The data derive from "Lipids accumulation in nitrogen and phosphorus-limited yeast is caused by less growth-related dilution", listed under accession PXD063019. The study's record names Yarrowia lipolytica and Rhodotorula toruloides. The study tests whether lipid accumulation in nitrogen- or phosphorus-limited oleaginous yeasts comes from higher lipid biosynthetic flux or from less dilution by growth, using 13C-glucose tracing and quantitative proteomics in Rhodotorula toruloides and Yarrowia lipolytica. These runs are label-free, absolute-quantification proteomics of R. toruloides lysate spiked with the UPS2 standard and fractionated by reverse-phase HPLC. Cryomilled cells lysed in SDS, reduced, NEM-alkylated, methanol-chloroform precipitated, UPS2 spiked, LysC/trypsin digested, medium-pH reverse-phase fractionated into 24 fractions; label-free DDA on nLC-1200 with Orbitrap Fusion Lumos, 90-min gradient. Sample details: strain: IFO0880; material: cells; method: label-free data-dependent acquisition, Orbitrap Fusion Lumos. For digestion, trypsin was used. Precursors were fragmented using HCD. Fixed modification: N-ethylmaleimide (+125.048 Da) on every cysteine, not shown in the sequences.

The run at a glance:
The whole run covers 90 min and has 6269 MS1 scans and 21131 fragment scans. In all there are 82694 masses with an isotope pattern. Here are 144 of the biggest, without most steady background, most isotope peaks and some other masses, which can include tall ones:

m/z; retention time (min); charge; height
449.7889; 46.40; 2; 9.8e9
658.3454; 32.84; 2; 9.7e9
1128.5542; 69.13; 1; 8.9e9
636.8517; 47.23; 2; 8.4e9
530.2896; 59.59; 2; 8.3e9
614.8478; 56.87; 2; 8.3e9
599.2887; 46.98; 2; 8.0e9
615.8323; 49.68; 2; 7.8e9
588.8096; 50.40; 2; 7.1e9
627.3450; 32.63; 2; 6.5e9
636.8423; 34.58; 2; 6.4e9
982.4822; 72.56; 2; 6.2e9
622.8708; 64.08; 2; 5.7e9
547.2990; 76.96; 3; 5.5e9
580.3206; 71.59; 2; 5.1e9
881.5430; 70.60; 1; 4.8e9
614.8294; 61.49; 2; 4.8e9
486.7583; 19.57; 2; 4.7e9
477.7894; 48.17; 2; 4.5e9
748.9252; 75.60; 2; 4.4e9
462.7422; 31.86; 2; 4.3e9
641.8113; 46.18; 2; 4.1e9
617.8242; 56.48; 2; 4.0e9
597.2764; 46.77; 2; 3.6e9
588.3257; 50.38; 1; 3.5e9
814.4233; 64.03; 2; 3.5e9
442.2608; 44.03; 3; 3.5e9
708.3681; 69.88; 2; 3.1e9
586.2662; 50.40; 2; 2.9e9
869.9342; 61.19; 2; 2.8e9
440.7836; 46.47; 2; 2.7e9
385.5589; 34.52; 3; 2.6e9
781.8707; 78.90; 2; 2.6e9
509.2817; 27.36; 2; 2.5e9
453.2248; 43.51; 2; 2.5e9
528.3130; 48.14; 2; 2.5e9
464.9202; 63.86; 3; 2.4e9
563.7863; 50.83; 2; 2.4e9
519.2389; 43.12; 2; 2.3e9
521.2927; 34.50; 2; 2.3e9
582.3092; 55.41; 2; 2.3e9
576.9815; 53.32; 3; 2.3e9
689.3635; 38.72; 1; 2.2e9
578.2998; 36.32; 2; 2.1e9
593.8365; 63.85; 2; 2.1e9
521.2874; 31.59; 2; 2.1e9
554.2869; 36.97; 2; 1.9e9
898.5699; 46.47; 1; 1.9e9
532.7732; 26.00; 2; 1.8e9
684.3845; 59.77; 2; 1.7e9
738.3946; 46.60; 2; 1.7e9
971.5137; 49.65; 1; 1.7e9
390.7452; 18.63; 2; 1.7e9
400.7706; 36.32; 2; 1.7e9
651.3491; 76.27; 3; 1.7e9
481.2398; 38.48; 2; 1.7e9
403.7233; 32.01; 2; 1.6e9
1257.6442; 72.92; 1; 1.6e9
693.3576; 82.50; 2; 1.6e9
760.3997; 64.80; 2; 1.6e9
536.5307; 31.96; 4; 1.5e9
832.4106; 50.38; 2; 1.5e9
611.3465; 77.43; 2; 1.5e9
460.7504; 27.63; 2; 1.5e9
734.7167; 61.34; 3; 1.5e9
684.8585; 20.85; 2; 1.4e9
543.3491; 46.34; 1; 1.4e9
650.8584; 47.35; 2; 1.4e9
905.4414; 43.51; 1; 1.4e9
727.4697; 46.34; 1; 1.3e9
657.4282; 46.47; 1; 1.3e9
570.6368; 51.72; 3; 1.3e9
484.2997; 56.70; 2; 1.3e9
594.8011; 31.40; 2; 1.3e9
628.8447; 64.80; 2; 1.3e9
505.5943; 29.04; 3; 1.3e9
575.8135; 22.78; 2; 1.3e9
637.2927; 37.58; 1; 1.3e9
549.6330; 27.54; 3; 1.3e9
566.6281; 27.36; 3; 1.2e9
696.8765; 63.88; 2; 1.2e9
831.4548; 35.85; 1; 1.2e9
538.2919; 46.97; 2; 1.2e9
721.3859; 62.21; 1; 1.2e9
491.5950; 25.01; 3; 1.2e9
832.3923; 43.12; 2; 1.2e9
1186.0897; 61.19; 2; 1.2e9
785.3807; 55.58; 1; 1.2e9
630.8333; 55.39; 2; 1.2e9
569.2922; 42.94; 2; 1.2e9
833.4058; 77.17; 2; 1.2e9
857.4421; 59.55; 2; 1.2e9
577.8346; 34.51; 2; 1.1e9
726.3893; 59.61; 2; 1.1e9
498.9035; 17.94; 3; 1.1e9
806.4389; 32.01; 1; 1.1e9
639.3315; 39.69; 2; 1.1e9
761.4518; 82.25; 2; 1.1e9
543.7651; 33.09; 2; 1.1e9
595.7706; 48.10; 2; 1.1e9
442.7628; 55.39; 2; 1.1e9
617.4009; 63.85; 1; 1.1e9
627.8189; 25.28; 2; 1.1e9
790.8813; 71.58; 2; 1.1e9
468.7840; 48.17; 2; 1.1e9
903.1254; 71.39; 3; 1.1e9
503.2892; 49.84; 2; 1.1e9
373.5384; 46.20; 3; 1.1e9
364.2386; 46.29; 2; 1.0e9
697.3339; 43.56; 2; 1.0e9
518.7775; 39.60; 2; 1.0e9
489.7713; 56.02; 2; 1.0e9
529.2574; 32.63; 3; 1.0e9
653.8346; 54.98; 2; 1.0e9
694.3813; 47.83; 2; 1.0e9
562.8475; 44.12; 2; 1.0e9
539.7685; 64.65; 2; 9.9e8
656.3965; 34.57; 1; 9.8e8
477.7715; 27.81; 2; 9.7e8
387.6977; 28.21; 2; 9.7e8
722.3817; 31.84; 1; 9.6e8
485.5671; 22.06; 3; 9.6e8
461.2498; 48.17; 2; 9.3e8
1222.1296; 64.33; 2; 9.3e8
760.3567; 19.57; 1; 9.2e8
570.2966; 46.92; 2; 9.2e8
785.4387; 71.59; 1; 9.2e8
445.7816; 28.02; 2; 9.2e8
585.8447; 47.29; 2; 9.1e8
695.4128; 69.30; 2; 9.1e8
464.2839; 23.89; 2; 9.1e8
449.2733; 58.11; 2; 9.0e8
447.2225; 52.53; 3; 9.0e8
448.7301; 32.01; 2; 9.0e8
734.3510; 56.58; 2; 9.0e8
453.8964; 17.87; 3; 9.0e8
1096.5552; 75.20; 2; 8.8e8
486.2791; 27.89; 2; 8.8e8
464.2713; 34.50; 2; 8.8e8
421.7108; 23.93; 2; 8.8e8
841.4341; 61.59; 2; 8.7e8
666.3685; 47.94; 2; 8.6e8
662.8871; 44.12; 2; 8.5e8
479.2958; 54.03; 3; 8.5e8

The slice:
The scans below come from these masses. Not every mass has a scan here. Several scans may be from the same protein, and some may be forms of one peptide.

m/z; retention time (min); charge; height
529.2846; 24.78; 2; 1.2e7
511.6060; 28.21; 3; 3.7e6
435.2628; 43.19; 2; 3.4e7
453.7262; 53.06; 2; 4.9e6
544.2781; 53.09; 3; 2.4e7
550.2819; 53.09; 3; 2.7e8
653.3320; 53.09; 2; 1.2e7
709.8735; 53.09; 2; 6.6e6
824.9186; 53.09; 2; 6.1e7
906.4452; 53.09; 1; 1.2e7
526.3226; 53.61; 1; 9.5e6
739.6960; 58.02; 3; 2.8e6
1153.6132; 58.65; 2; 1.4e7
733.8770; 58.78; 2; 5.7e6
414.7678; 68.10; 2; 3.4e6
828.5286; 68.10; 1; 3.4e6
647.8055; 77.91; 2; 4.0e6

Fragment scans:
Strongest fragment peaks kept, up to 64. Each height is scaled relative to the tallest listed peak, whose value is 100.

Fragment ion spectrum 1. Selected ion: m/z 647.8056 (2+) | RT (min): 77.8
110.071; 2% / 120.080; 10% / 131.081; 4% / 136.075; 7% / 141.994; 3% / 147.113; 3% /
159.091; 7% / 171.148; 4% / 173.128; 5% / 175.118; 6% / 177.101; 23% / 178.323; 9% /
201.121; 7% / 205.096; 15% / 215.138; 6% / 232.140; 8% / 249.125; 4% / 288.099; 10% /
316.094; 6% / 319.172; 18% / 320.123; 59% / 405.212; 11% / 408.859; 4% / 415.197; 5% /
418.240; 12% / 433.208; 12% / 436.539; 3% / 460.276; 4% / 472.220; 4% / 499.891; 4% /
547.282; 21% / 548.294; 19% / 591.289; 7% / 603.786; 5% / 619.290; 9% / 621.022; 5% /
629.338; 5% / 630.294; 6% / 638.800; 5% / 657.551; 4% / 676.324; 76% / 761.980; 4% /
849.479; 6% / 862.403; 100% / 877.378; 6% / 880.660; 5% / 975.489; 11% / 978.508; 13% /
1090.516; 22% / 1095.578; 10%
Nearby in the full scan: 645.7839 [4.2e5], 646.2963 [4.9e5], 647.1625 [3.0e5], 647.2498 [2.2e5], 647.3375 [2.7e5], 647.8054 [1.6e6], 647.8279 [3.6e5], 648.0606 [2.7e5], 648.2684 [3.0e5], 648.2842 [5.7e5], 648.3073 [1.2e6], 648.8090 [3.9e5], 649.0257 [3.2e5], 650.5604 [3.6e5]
Proposed sequence: GFDLWEEVSGR (prob. 0.99)
Source protein: glucan 1,4-alpha-glucosidase (AAT19DRAFT_14743, A0A2T0A8P9)
Assigned peaks:
862.403  y7
676.324  y6
320.123  b3
177.101  a2
1090.516  y9
547.282  y5
319.172  y3
205.096  b2
433.208  b4
418.240  y4
975.489  y8
405.212  a4
120.080  imm. F
619.290  b5
232.140  y2
159.091  imm. W
591.289  a5
175.118  y1
877.378  b7
638.800  prec-18(2+)
415.197  b4-18

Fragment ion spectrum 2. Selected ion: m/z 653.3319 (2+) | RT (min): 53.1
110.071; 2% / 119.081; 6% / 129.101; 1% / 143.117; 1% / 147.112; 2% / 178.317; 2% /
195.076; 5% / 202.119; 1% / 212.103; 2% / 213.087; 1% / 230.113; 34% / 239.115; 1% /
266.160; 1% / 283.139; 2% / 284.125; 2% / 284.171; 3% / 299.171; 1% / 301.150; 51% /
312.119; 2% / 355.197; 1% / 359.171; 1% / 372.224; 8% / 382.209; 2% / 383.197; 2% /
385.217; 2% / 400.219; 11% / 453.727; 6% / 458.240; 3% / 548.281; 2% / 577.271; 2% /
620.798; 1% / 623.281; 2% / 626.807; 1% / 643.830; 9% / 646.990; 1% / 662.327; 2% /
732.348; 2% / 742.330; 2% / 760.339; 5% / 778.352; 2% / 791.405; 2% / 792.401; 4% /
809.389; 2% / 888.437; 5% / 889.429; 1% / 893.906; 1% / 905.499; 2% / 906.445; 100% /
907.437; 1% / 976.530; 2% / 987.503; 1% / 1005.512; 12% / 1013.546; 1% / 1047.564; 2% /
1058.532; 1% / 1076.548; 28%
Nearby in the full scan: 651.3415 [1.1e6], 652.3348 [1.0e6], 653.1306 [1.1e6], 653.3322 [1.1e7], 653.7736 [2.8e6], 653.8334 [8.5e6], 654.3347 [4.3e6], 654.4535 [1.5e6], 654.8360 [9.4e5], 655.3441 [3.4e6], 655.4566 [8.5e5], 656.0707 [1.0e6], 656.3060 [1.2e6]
Proposed sequence: TQAVPFNYTHK (prob. 0.99)
Source protein: Elongation factor G, mitochondrial (FGENESH: predicted gene_2.367, A0A0K3C9M7)
Assigned peaks:
906.445  y7
301.150  b3
230.113  b2
1076.548  y9
1005.512  y8
400.219  b4
372.224  a4
453.727  y7(2+)
888.437  y7-18
760.339  PFNYTH internal
284.171  y2
458.240  VPFN internal
147.112  y1
385.217  y3
662.327  y5
382.209  b4-18
110.071  imm. H
284.125  b3-17
283.139  b3-18
548.281  y4
623.281  PFNYT internal
212.103  b2-18
809.389  y6
129.101  y1-18
266.160  y2-18
239.115  TH internal
1058.532  y9-18
359.171  PFN internal
299.171  QAV internal
213.087  b2-17
987.503  y8-18
202.119  a2

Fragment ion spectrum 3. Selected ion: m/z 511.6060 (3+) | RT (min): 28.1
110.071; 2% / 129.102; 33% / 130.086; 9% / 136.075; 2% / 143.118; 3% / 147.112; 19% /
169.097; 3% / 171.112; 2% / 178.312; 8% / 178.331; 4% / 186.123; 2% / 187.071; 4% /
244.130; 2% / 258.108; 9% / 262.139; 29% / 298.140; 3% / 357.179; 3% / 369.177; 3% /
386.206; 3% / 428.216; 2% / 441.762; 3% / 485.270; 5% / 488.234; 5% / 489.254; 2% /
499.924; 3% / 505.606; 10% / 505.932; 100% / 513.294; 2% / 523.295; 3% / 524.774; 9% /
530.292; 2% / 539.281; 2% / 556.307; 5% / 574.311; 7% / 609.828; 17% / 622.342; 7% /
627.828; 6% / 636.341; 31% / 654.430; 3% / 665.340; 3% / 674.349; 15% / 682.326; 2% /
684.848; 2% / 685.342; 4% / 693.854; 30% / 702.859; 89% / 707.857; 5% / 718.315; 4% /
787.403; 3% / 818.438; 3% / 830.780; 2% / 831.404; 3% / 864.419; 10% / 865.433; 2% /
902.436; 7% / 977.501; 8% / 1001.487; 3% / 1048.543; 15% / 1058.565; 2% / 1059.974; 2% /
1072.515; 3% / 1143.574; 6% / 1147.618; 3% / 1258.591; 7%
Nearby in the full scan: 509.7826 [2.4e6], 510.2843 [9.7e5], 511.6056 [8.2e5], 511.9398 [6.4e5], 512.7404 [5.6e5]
Proposed sequence: KGEAVALGRYPEDK (prob. 0.99)
Source protein: glucan 1,4-alpha-glucosidase (AAT19DRAFT_14743, A0A2T0A8P9)
Assigned peaks:
505.932  prec-17(3+)
702.859  y13(2+)
129.102  y1-18
636.341  b12(2+)
693.854  b13(2+)
262.139  y2
147.112  y1
609.828  y11(2+)
674.349  y12(2+)
1048.543  y9
864.419  y7
505.606  prec-18(3+)
130.086  y1-17
258.108  GEA internal
524.774  y9(2+)
977.501  y8
574.311  y10(2+)
627.828  b12-17(2+)
485.270  b5
556.307  b6
488.234  y4
685.342  b13-17(2+)
187.071  GE internal
369.177  b4-17
298.140  b3-17
665.340  y12-18(2+)
1147.618  y10
386.206  b4
357.179  GEAV internal
441.762  b9(2+)
143.118  AV-28 internal
169.097  b2-17
523.295  b10(2+)
539.281  b6-17
684.848  b13-18(2+)
136.075  imm. Y
186.123  b2
244.130  y2-18
489.254  y8(2+)
171.112  AV internal

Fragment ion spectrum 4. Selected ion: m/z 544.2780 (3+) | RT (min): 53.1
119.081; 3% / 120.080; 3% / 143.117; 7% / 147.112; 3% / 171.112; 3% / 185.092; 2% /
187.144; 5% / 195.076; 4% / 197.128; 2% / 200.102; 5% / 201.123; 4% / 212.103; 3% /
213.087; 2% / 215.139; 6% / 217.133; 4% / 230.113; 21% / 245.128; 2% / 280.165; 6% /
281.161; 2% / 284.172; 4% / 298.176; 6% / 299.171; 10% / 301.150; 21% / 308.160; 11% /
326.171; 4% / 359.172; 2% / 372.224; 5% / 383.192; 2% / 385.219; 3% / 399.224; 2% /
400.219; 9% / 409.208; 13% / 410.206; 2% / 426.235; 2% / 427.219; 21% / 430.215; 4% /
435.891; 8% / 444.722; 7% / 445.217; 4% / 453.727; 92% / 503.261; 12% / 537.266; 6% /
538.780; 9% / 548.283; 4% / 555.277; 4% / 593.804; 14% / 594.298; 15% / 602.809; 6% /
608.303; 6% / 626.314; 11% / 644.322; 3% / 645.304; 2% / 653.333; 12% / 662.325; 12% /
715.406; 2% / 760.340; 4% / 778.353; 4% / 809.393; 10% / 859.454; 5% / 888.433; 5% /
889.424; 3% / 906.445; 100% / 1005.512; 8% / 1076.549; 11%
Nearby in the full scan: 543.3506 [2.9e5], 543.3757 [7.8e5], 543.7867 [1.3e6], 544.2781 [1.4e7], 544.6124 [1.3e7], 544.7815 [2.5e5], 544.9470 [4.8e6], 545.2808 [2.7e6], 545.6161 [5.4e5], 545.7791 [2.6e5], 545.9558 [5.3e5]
Relative to scan 2, the neutral mass is about 325.16 Da heavier. The two peak together, so the shorter may have broken off the longer in the ion source. Recurring here: scan 2's y3, y4, y5, y6, y7, y7(2+), y8 and y9. Moved by the same mass: that scan's b2 to 555.277 (b5 here), b3 to 626.314 (b6 here).
Proposed sequence: [-18.0106]-ETITQAVPFNYTHK (prob. 0.75)
Source protein: Elongation factor G, mitochondrial (FGENESH: predicted gene_2.367, A0A0K3C9M7), if the peptide is right
Assigned peaks:
906.445  y7
453.727  y7(2+)
301.150  TQA internal
427.219  b4
230.113  TQ internal
594.298  y10-17(2+)
593.804  y10-18(2+)
409.208  b4-18
662.325  y5
653.333  y11(2+)
503.261  y8(2+)
308.160  b3-18
1076.549  y9
626.314  b6
809.393  y6
299.171  QAV internal
400.219  TQAV internal
538.780  y9(2+)
435.891  y11(3+)
1005.512  y8
143.117  AV-28 internal
444.722  y7-18(2+)
298.176  a3
537.266  b5-18
602.809  y10(2+)
215.139  TI internal
608.303  b6-18
200.102  QA internal
187.144  TI-28 internal
888.433  y7-18
760.340  PFNYTH internal
548.283  y4
195.076  b2-18
217.133  PF-28 internal
284.172  y2
445.217  y7-17(2+)
555.277  b5
326.171  b3
147.112  y1
171.112  AV internal
889.424  y7-17
385.219  y3
212.103  TQ-18 internal
120.080  imm. F
213.087  b2
197.128  VP internal
359.172  PFN internal
245.128  PF internal
185.092  a2
645.304  y5-17
399.224  a4

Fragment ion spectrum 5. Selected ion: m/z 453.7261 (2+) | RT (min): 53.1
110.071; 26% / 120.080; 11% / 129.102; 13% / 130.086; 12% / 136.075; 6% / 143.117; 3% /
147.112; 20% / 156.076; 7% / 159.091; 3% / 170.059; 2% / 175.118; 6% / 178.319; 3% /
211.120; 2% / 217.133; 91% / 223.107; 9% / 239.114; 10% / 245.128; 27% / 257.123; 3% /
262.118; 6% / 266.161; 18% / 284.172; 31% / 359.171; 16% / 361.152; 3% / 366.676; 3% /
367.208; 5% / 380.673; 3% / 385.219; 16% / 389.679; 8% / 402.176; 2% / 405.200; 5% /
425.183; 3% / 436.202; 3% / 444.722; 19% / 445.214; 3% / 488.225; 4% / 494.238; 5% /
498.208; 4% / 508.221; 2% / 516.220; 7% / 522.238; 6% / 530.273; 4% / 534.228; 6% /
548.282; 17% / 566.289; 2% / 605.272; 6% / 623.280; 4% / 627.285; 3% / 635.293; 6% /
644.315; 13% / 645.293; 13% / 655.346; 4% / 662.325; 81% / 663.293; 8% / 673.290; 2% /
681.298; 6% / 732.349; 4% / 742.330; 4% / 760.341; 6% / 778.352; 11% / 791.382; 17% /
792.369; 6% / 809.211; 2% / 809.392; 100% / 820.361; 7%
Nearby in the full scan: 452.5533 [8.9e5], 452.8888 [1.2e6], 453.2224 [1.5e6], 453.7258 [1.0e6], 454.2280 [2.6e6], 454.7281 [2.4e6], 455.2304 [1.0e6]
Compared with scan 2, the neutral mass is about 399.21 Da lighter. The two peak together, so the shorter may have broken off the longer in the ion source. The peaks in common include scan 2's y1, y2, y3, y4, y5 and y6.
Proposed sequence: PFNYTHK (prob. 0.99)
Source protein: Elongation factor G, mitochondrial (FGENESH: predicted gene_2.367, A0A0K3C9M7)
Assigned peaks:
809.392  y6
217.133  a2
662.325  y5
284.172  y2
245.128  b2
110.071  imm. H
147.112  y1
444.722  prec-18(2+)
266.161  y2-18
791.382  y6-18
548.282  y4
385.219  y3
359.171  b3
644.315  y5-18
129.102  y1-18
645.293  y5-17
130.086  y1-17
120.080  imm. F
239.114  TH internal
516.220  NYTH internal
522.238  b4
760.341  b6
262.118  FN internal
605.272  b5-18
136.075  imm. Y
792.369  y6-17
367.208  y3-18
405.200  y6(2+)
494.238  a4
732.349  a6
530.273  y4-18
623.280  b5
742.330  b6-18
445.214  prec-17(2+)
425.183  FNY internal
380.673  b6(2+)
402.176  YTH internal
211.120  TH-28 internal

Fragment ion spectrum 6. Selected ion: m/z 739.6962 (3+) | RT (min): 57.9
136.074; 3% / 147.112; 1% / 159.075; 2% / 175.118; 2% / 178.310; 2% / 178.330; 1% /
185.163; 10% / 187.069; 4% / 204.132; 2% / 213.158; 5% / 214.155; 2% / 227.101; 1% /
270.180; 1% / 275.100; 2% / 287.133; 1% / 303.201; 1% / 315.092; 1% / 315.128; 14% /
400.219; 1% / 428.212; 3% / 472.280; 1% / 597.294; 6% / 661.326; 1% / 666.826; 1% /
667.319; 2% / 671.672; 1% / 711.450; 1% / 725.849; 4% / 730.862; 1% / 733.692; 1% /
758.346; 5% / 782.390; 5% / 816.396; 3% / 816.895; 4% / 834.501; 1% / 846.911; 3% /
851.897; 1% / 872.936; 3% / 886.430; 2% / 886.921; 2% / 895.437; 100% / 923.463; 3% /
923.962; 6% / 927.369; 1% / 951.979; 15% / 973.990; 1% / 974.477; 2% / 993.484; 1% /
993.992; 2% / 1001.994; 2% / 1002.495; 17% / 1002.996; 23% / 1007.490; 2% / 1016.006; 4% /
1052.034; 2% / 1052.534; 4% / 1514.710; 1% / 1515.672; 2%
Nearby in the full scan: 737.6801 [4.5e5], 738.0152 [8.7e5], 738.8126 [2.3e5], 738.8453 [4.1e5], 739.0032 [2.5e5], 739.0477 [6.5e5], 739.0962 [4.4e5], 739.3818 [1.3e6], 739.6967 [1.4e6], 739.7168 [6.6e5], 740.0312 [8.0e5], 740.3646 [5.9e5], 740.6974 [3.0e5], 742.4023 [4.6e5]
Proposed sequence: GEQLPEIENEEDRYGAVIR (prob. 0.99)
Source protein: BY PROTMAP: gi|472587559|gb|EMS25055.1| Pab1 binding protein [Rhodosporidium toruloides NP11] gi|647398607|emb|CDR42659.1| RHTO0S07e02674g1_1 [Rhodosporidium toruloides] (FGENESH: predicted gene_7.56, A0A0K3CH13)
Assigned peaks:
895.437  y15(2+)
951.979  y16(2+)
315.128  b3
185.163  VI-28 internal
782.390  y13(2+)
213.158  VI internal
1016.006  y17(2+)
187.069  b2
725.849  y12(2+)
428.212  b4
136.074  imm. Y
846.911  y14(2+)
159.075  a2
886.430  y15-18(2+)
1007.490  y17-17(2+)
886.921  y15-17(2+)
175.118  y1
400.219  a4
733.692  prec-18(3+)
227.101  PE internal
661.326  y11(2+)
287.133  a3
834.501  y7

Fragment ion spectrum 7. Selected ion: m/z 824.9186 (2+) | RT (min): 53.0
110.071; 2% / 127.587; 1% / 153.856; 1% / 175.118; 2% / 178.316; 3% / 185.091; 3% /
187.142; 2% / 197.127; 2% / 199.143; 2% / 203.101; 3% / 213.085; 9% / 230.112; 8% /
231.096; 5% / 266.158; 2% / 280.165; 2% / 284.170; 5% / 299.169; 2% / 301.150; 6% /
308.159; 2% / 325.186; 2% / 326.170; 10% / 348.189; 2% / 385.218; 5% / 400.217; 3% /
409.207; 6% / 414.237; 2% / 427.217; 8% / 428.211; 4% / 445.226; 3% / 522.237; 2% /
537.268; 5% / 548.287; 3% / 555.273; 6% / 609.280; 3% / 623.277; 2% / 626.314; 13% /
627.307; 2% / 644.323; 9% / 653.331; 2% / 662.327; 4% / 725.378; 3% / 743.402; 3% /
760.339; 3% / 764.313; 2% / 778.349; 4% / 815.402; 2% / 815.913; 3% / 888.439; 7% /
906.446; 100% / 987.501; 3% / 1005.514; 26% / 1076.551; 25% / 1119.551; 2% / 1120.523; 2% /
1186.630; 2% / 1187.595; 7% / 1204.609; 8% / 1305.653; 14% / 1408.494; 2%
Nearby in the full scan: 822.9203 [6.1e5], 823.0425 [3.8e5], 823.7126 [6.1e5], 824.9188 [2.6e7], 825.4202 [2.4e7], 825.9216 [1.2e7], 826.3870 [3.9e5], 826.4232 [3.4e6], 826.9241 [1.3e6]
Compared with scan 2, the neutral mass is about 343.17 Da heavier. The two peak together, so the shorter may have broken off the longer in the ion source. Shared peaks include that scan's y2, y3, y4, y5, y7, y8 and y9. Shifted by that mass: that scan's b3 to 644.323 (b6 here).
Proposed sequence: ETITQAVPFNYTHK (prob. 0.99)
Source protein: Elongation factor G, mitochondrial (FGENESH: predicted gene_2.367, A0A0K3C9M7)
Assigned peaks:
906.446  y7
1005.514  y8
1076.551  y9
1305.653  y11
626.314  b6-18
326.170  b3-18
644.323  b6
213.085  b2-18
427.217  b4-18
230.112  TQ internal
1204.609  y10
888.439  y7-18
1187.595  y10-17
301.150  TQA internal
555.273  b5-18
231.096  b2
385.218  y3
284.170  y2
662.327  y5
400.217  TQAV internal
987.501  b9
725.378  b7-18
445.226  b4
203.101  a2
760.339  PFNYTH internal
548.287  y4
815.913  prec-18(2+)
653.331  y11(2+)
623.277  PFNYT internal
299.169  QAV internal
522.237  PFNY internal
197.127  VP internal
110.071  imm. H

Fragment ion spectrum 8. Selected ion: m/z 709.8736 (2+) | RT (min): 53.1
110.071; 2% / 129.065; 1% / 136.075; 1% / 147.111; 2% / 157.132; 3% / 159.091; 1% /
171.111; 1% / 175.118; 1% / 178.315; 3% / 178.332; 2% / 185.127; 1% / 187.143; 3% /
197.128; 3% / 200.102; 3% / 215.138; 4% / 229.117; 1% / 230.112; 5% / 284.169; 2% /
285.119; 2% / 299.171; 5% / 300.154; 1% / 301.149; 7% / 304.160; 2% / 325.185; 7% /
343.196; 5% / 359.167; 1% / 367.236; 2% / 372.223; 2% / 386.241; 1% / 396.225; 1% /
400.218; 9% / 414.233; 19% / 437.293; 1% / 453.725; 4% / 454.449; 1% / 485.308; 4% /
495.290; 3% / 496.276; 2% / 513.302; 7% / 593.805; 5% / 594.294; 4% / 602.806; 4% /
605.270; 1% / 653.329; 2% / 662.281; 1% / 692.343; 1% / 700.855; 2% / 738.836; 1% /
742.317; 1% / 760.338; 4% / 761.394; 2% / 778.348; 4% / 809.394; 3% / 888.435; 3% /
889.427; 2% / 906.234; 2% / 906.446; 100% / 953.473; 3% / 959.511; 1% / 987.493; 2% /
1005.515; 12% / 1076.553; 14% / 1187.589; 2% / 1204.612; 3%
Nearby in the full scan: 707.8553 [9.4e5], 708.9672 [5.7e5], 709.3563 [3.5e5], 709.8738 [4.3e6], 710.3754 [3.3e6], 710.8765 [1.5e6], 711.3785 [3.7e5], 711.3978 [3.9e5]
Compared with scan 2, the neutral mass is about 113.08 Da heavier. The two peak together, so the shorter may have broken off the longer in the ion source. Shared peaks include that scan's y1, y2, y6, y7, y7(2+), y8 and y9. Shifted by that mass: that scan's b2 to 343.196 (b3 here), b3 to 414.233 (b4 here), b4 to 513.302 (b5 here).
Proposed sequence: ITQAVPFNYTHK (prob. 0.99)
Source protein: Elongation factor G, mitochondrial (FGENESH: predicted gene_2.367, A0A0K3C9M7)
Assigned peaks:
906.446  y7
414.233  b4
1076.553  y9
1005.515  y8
400.218  TQAV internal
301.149  TQA internal
513.302  b5
325.185  b3-18
299.171  QAV internal
593.805  y10-18(2+)
343.196  b3
230.112  TQ internal
760.338  PFNYTH internal
485.308  a5
453.725  y7(2+)
602.806  y10(2+)
215.138  b2
594.294  y10-17(2+)
200.102  QA internal
888.435  y7-18
187.143  a2
495.290  b5-18
1204.612  y10
809.394  y6
197.128  b2-18
110.071  imm. H
1187.589  y10-17
284.169  y2
496.276  b5-17
987.493  y8-18
653.329  y11(2+)
147.111  y1
889.427  y7-17
396.225  b4-18
136.075  imm. Y
386.241  a4
171.111  AV internal

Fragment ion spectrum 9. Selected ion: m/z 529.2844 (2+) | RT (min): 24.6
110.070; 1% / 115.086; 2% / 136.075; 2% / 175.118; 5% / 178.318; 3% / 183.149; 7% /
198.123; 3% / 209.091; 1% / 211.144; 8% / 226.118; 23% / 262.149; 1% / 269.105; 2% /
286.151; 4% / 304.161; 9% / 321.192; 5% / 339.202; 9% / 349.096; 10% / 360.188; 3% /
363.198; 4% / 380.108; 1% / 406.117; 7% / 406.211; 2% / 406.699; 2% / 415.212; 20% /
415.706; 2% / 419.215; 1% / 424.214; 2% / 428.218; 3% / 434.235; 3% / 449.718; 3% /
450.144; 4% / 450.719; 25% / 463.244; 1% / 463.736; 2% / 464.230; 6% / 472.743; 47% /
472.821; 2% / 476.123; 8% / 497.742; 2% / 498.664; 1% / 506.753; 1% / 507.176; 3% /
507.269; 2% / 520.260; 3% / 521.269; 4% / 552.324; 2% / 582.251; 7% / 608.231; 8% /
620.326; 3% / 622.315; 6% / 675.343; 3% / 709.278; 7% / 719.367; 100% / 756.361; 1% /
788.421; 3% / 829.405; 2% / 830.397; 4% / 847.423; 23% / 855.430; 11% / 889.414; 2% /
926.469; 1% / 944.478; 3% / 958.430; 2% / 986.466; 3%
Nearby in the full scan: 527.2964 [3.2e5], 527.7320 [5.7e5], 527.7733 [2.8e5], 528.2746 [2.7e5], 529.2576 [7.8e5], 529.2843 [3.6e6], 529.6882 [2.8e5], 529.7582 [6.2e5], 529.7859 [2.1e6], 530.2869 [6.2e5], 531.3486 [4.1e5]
Proposed sequence: LPQPTSATSR (prob. 0.99)
Source protein: BY PROTMAP: gi|472587559|gb|EMS25055.1| Pab1 binding protein [Rhodosporidium toruloides NP11] gi|647398607|emb|CDR42659.1| RHTO0S07e02674g1_1 [Rhodosporidium toruloides] (FGENESH: predicted gene_7.56, A0A0K3CH13)
Assigned peaks:
719.367  y7
472.743  y9(2+)
226.118  PQ internal
847.423  y8
415.212  y8-18(2+)
339.202  b3
211.144  b2
183.149  a2
464.230  y9-17(2+)
622.315  y6
175.118  y1
321.192  b3-18
521.269  y5
830.397  y8-17
363.198  y3
360.188  y7(2+)
434.235  y4
944.478  y9
198.123  PQ-28 internal
424.214  y8(2+)
463.736  y9-18(2+)
415.706  y8-17(2+)
926.469  y9-18
262.149  y2

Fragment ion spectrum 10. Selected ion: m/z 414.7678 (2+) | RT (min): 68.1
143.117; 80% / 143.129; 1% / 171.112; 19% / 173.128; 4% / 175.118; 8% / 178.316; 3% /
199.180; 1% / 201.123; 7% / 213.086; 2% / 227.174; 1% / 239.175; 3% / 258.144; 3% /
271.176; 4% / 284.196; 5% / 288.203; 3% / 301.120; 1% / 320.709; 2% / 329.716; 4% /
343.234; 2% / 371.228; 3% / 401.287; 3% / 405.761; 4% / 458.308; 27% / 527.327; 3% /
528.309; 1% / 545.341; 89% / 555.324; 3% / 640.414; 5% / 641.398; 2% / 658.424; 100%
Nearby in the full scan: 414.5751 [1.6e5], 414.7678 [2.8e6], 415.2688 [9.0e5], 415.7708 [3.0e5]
Proposed sequence: GILSGLIR (prob. 0.95)
Source protein: glucan 1,4-alpha-glucosidase (AAT19DRAFT_14743, A0A2T0A8P9)
Assigned peaks:
658.424  y6
545.341  y5
143.117  a2
458.308  y4
171.112  b2
175.118  y1
201.123  LS internal
284.196  b3
640.414  y6-18
329.716  y6(2+)
173.128  LS-28 internal
405.761  prec-18(2+)
271.176  y2-17
371.228  b4
288.203  y2
258.144  LSG internal
401.287  y3
527.327  y5-18
320.709  y6-18(2+)
641.398  y6-17
343.234  a4
199.180  IL-28 internal
227.174  IL internal
528.309  y5-17

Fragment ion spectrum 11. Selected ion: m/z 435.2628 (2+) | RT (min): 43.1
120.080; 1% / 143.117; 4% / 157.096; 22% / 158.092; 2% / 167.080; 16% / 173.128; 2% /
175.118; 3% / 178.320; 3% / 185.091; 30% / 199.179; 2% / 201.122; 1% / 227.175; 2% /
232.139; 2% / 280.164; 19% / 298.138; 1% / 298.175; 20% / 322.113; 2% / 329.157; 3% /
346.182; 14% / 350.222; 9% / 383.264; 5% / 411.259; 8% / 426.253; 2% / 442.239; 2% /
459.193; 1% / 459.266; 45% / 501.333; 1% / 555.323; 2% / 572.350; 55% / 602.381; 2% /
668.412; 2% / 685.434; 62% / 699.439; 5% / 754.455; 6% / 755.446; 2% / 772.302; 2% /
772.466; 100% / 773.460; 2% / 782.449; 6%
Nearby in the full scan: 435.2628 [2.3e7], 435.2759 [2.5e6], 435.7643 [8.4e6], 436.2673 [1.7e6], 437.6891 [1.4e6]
Proposed sequence: PSLLINGR (prob. 0.99)
Source protein: BY PROTMAP: gi|472587559|gb|EMS25055.1| Pab1 binding protein [Rhodosporidium toruloides NP11] gi|647398607|emb|CDR42659.1| RHTO0S07e02674g1_1 [Rhodosporidium toruloides] (FGENESH: predicted gene_7.56, A0A0K3CH13)
Assigned peaks:
772.466  y7
685.434  y6
572.350  y5
459.266  y4
185.091  b2
157.096  a2
298.175  b3
280.164  b3-18
167.080  b2-18
346.182  y3
411.259  b4
754.455  y7-18
383.264  a4
329.157  y3-17
175.118  y1
227.175  LL internal
199.179  LL-28 internal
232.139  y2
668.412  y6-17
158.092  y1-17
173.128  SL-28 internal
442.239  y4-17
426.253  prec-18(2+)
555.323  y5-17
201.122  SL internal

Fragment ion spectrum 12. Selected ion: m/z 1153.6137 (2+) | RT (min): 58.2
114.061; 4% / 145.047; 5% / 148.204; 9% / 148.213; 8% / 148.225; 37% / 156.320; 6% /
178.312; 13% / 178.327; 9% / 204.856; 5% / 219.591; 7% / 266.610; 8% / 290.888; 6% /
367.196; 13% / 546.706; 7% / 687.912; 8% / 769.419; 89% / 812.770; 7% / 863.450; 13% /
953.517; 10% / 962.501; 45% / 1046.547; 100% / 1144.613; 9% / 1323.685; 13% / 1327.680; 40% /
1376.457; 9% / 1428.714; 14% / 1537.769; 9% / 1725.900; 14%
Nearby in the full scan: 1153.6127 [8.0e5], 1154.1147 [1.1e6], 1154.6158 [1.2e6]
Proposed sequence: TLPAPTPSLTPSSTSVPPQAAASK (prob. 0.90)
Source protein: BY PROTMAP: gi|472587559|gb|EMS25055.1| Pab1 binding protein [Rhodosporidium toruloides NP11] gi|647398607|emb|CDR42659.1| RHTO0S07e02674g1_1 [Rhodosporidium toruloides] (FGENESH: predicted gene_7.56, A0A0K3CH13)
Assigned peaks:
1046.547  y22(2+)
769.419  y8
962.501  y20(2+)
1327.680  y14
1725.900  y18
863.450  y18(2+)
367.196  PAPT internal
1144.613  prec-18(2+)

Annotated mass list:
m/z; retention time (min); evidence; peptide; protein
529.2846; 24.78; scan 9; LPQPTSATSR; BY PROTMAP: gi|472587559|gb|EMS25055.1| Pab1 binding protein [Rhodosporidium toruloides NP11] gi|647398607|emb|CDR42659.1| RHTO0S07e02674g1_1 [Rhodosporidium toruloides] (A0A0K3CH13)
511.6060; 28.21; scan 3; KGEAVALGRYPEDK; glucan 1,4-alpha-glucosidase (A0A2T0A8P9)
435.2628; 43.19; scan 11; PSLLINGR; BY PROTMAP: gi|472587559|gb|EMS25055.1| Pab1 binding protein [Rhodosporidium toruloides NP11] gi|647398607|emb|CDR42659.1| RHTO0S07e02674g1_1 [Rhodosporidium toruloides] (A0A0K3CH13)
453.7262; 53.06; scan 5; PFNYTHK; Elongation factor G, mitochondrial (A0A0K3C9M7)
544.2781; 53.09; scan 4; [-18.0106]-ETITQAVPFNYTHK (uncertain); Elongation factor G, mitochondrial (A0A0K3C9M7), if the peptide is right
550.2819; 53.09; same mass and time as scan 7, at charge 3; ETITQAVPFNYTHK; Elongation factor G, mitochondrial (A0A0K3C9M7)
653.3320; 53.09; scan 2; TQAVPFNYTHK; Elongation factor G, mitochondrial (A0A0K3C9M7)
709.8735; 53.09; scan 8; ITQAVPFNYTHK; Elongation factor G, mitochondrial (A0A0K3C9M7)
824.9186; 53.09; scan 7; ETITQAVPFNYTHK; Elongation factor G, mitochondrial (A0A0K3C9M7)
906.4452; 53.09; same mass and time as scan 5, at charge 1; PFNYTHK; Elongation factor G, mitochondrial (A0A0K3C9M7)
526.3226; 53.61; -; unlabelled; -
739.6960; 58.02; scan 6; GEQLPEIENEEDRYGAVIR; BY PROTMAP: gi|472587559|gb|EMS25055.1| Pab1 binding protein [Rhodosporidium toruloides NP11] gi|647398607|emb|CDR42659.1| RHTO0S07e02674g1_1 [Rhodosporidium toruloides] (A0A0K3CH13)
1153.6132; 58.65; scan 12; TLPAPTPSLTPSSTSVPPQAAASK; BY PROTMAP: gi|472587559|gb|EMS25055.1| Pab1 binding protein [Rhodosporidium toruloides NP11] gi|647398607|emb|CDR42659.1| RHTO0S07e02674g1_1 [Rhodosporidium toruloides] (A0A0K3CH13)
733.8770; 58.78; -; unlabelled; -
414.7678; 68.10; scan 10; GILSGLIR; glucan 1,4-alpha-glucosidase (A0A2T0A8P9)
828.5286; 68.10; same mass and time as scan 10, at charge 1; GILSGLIR; glucan 1,4-alpha-glucosidase (A0A2T0A8P9)
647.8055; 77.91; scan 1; GFDLWEEVSGR; glucan 1,4-alpha-glucosidase (A0A2T0A8P9)

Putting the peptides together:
- Scans 1, 3 and 10: 3 peptides of glucan 1,4-alpha-glucosidase (AAT19DRAFT_14743, A0A2T0A8P9). These scans cover residues 2-9, 239-249 and 419-432 of its 628 residues.
- Scans 2, 5, 7 and 8: 4 peptides of Elongation factor G, mitochondrial (FGENESH: predicted gene_2.367, A0A0K3C9M7). These scans cover residues 571-584 of its 789 residues. Scan 4 may belong here too.
- Scans 6, 9, 11 and 12: 4 peptides of BY PROTMAP: gi|472587559|gb|EMS25055.1| Pab1 binding protein [Rhodosporidium toruloides NP11] gi|647398607|emb|CDR42659.1| RHTO0S07e02674g1_1 [Rhodosporidium toruloides] (FGENESH: predicted gene_7.56, A0A0K3CH13). These scans cover residues 82-89, 245-263, 305-314 and 466-489 of its 957 residues.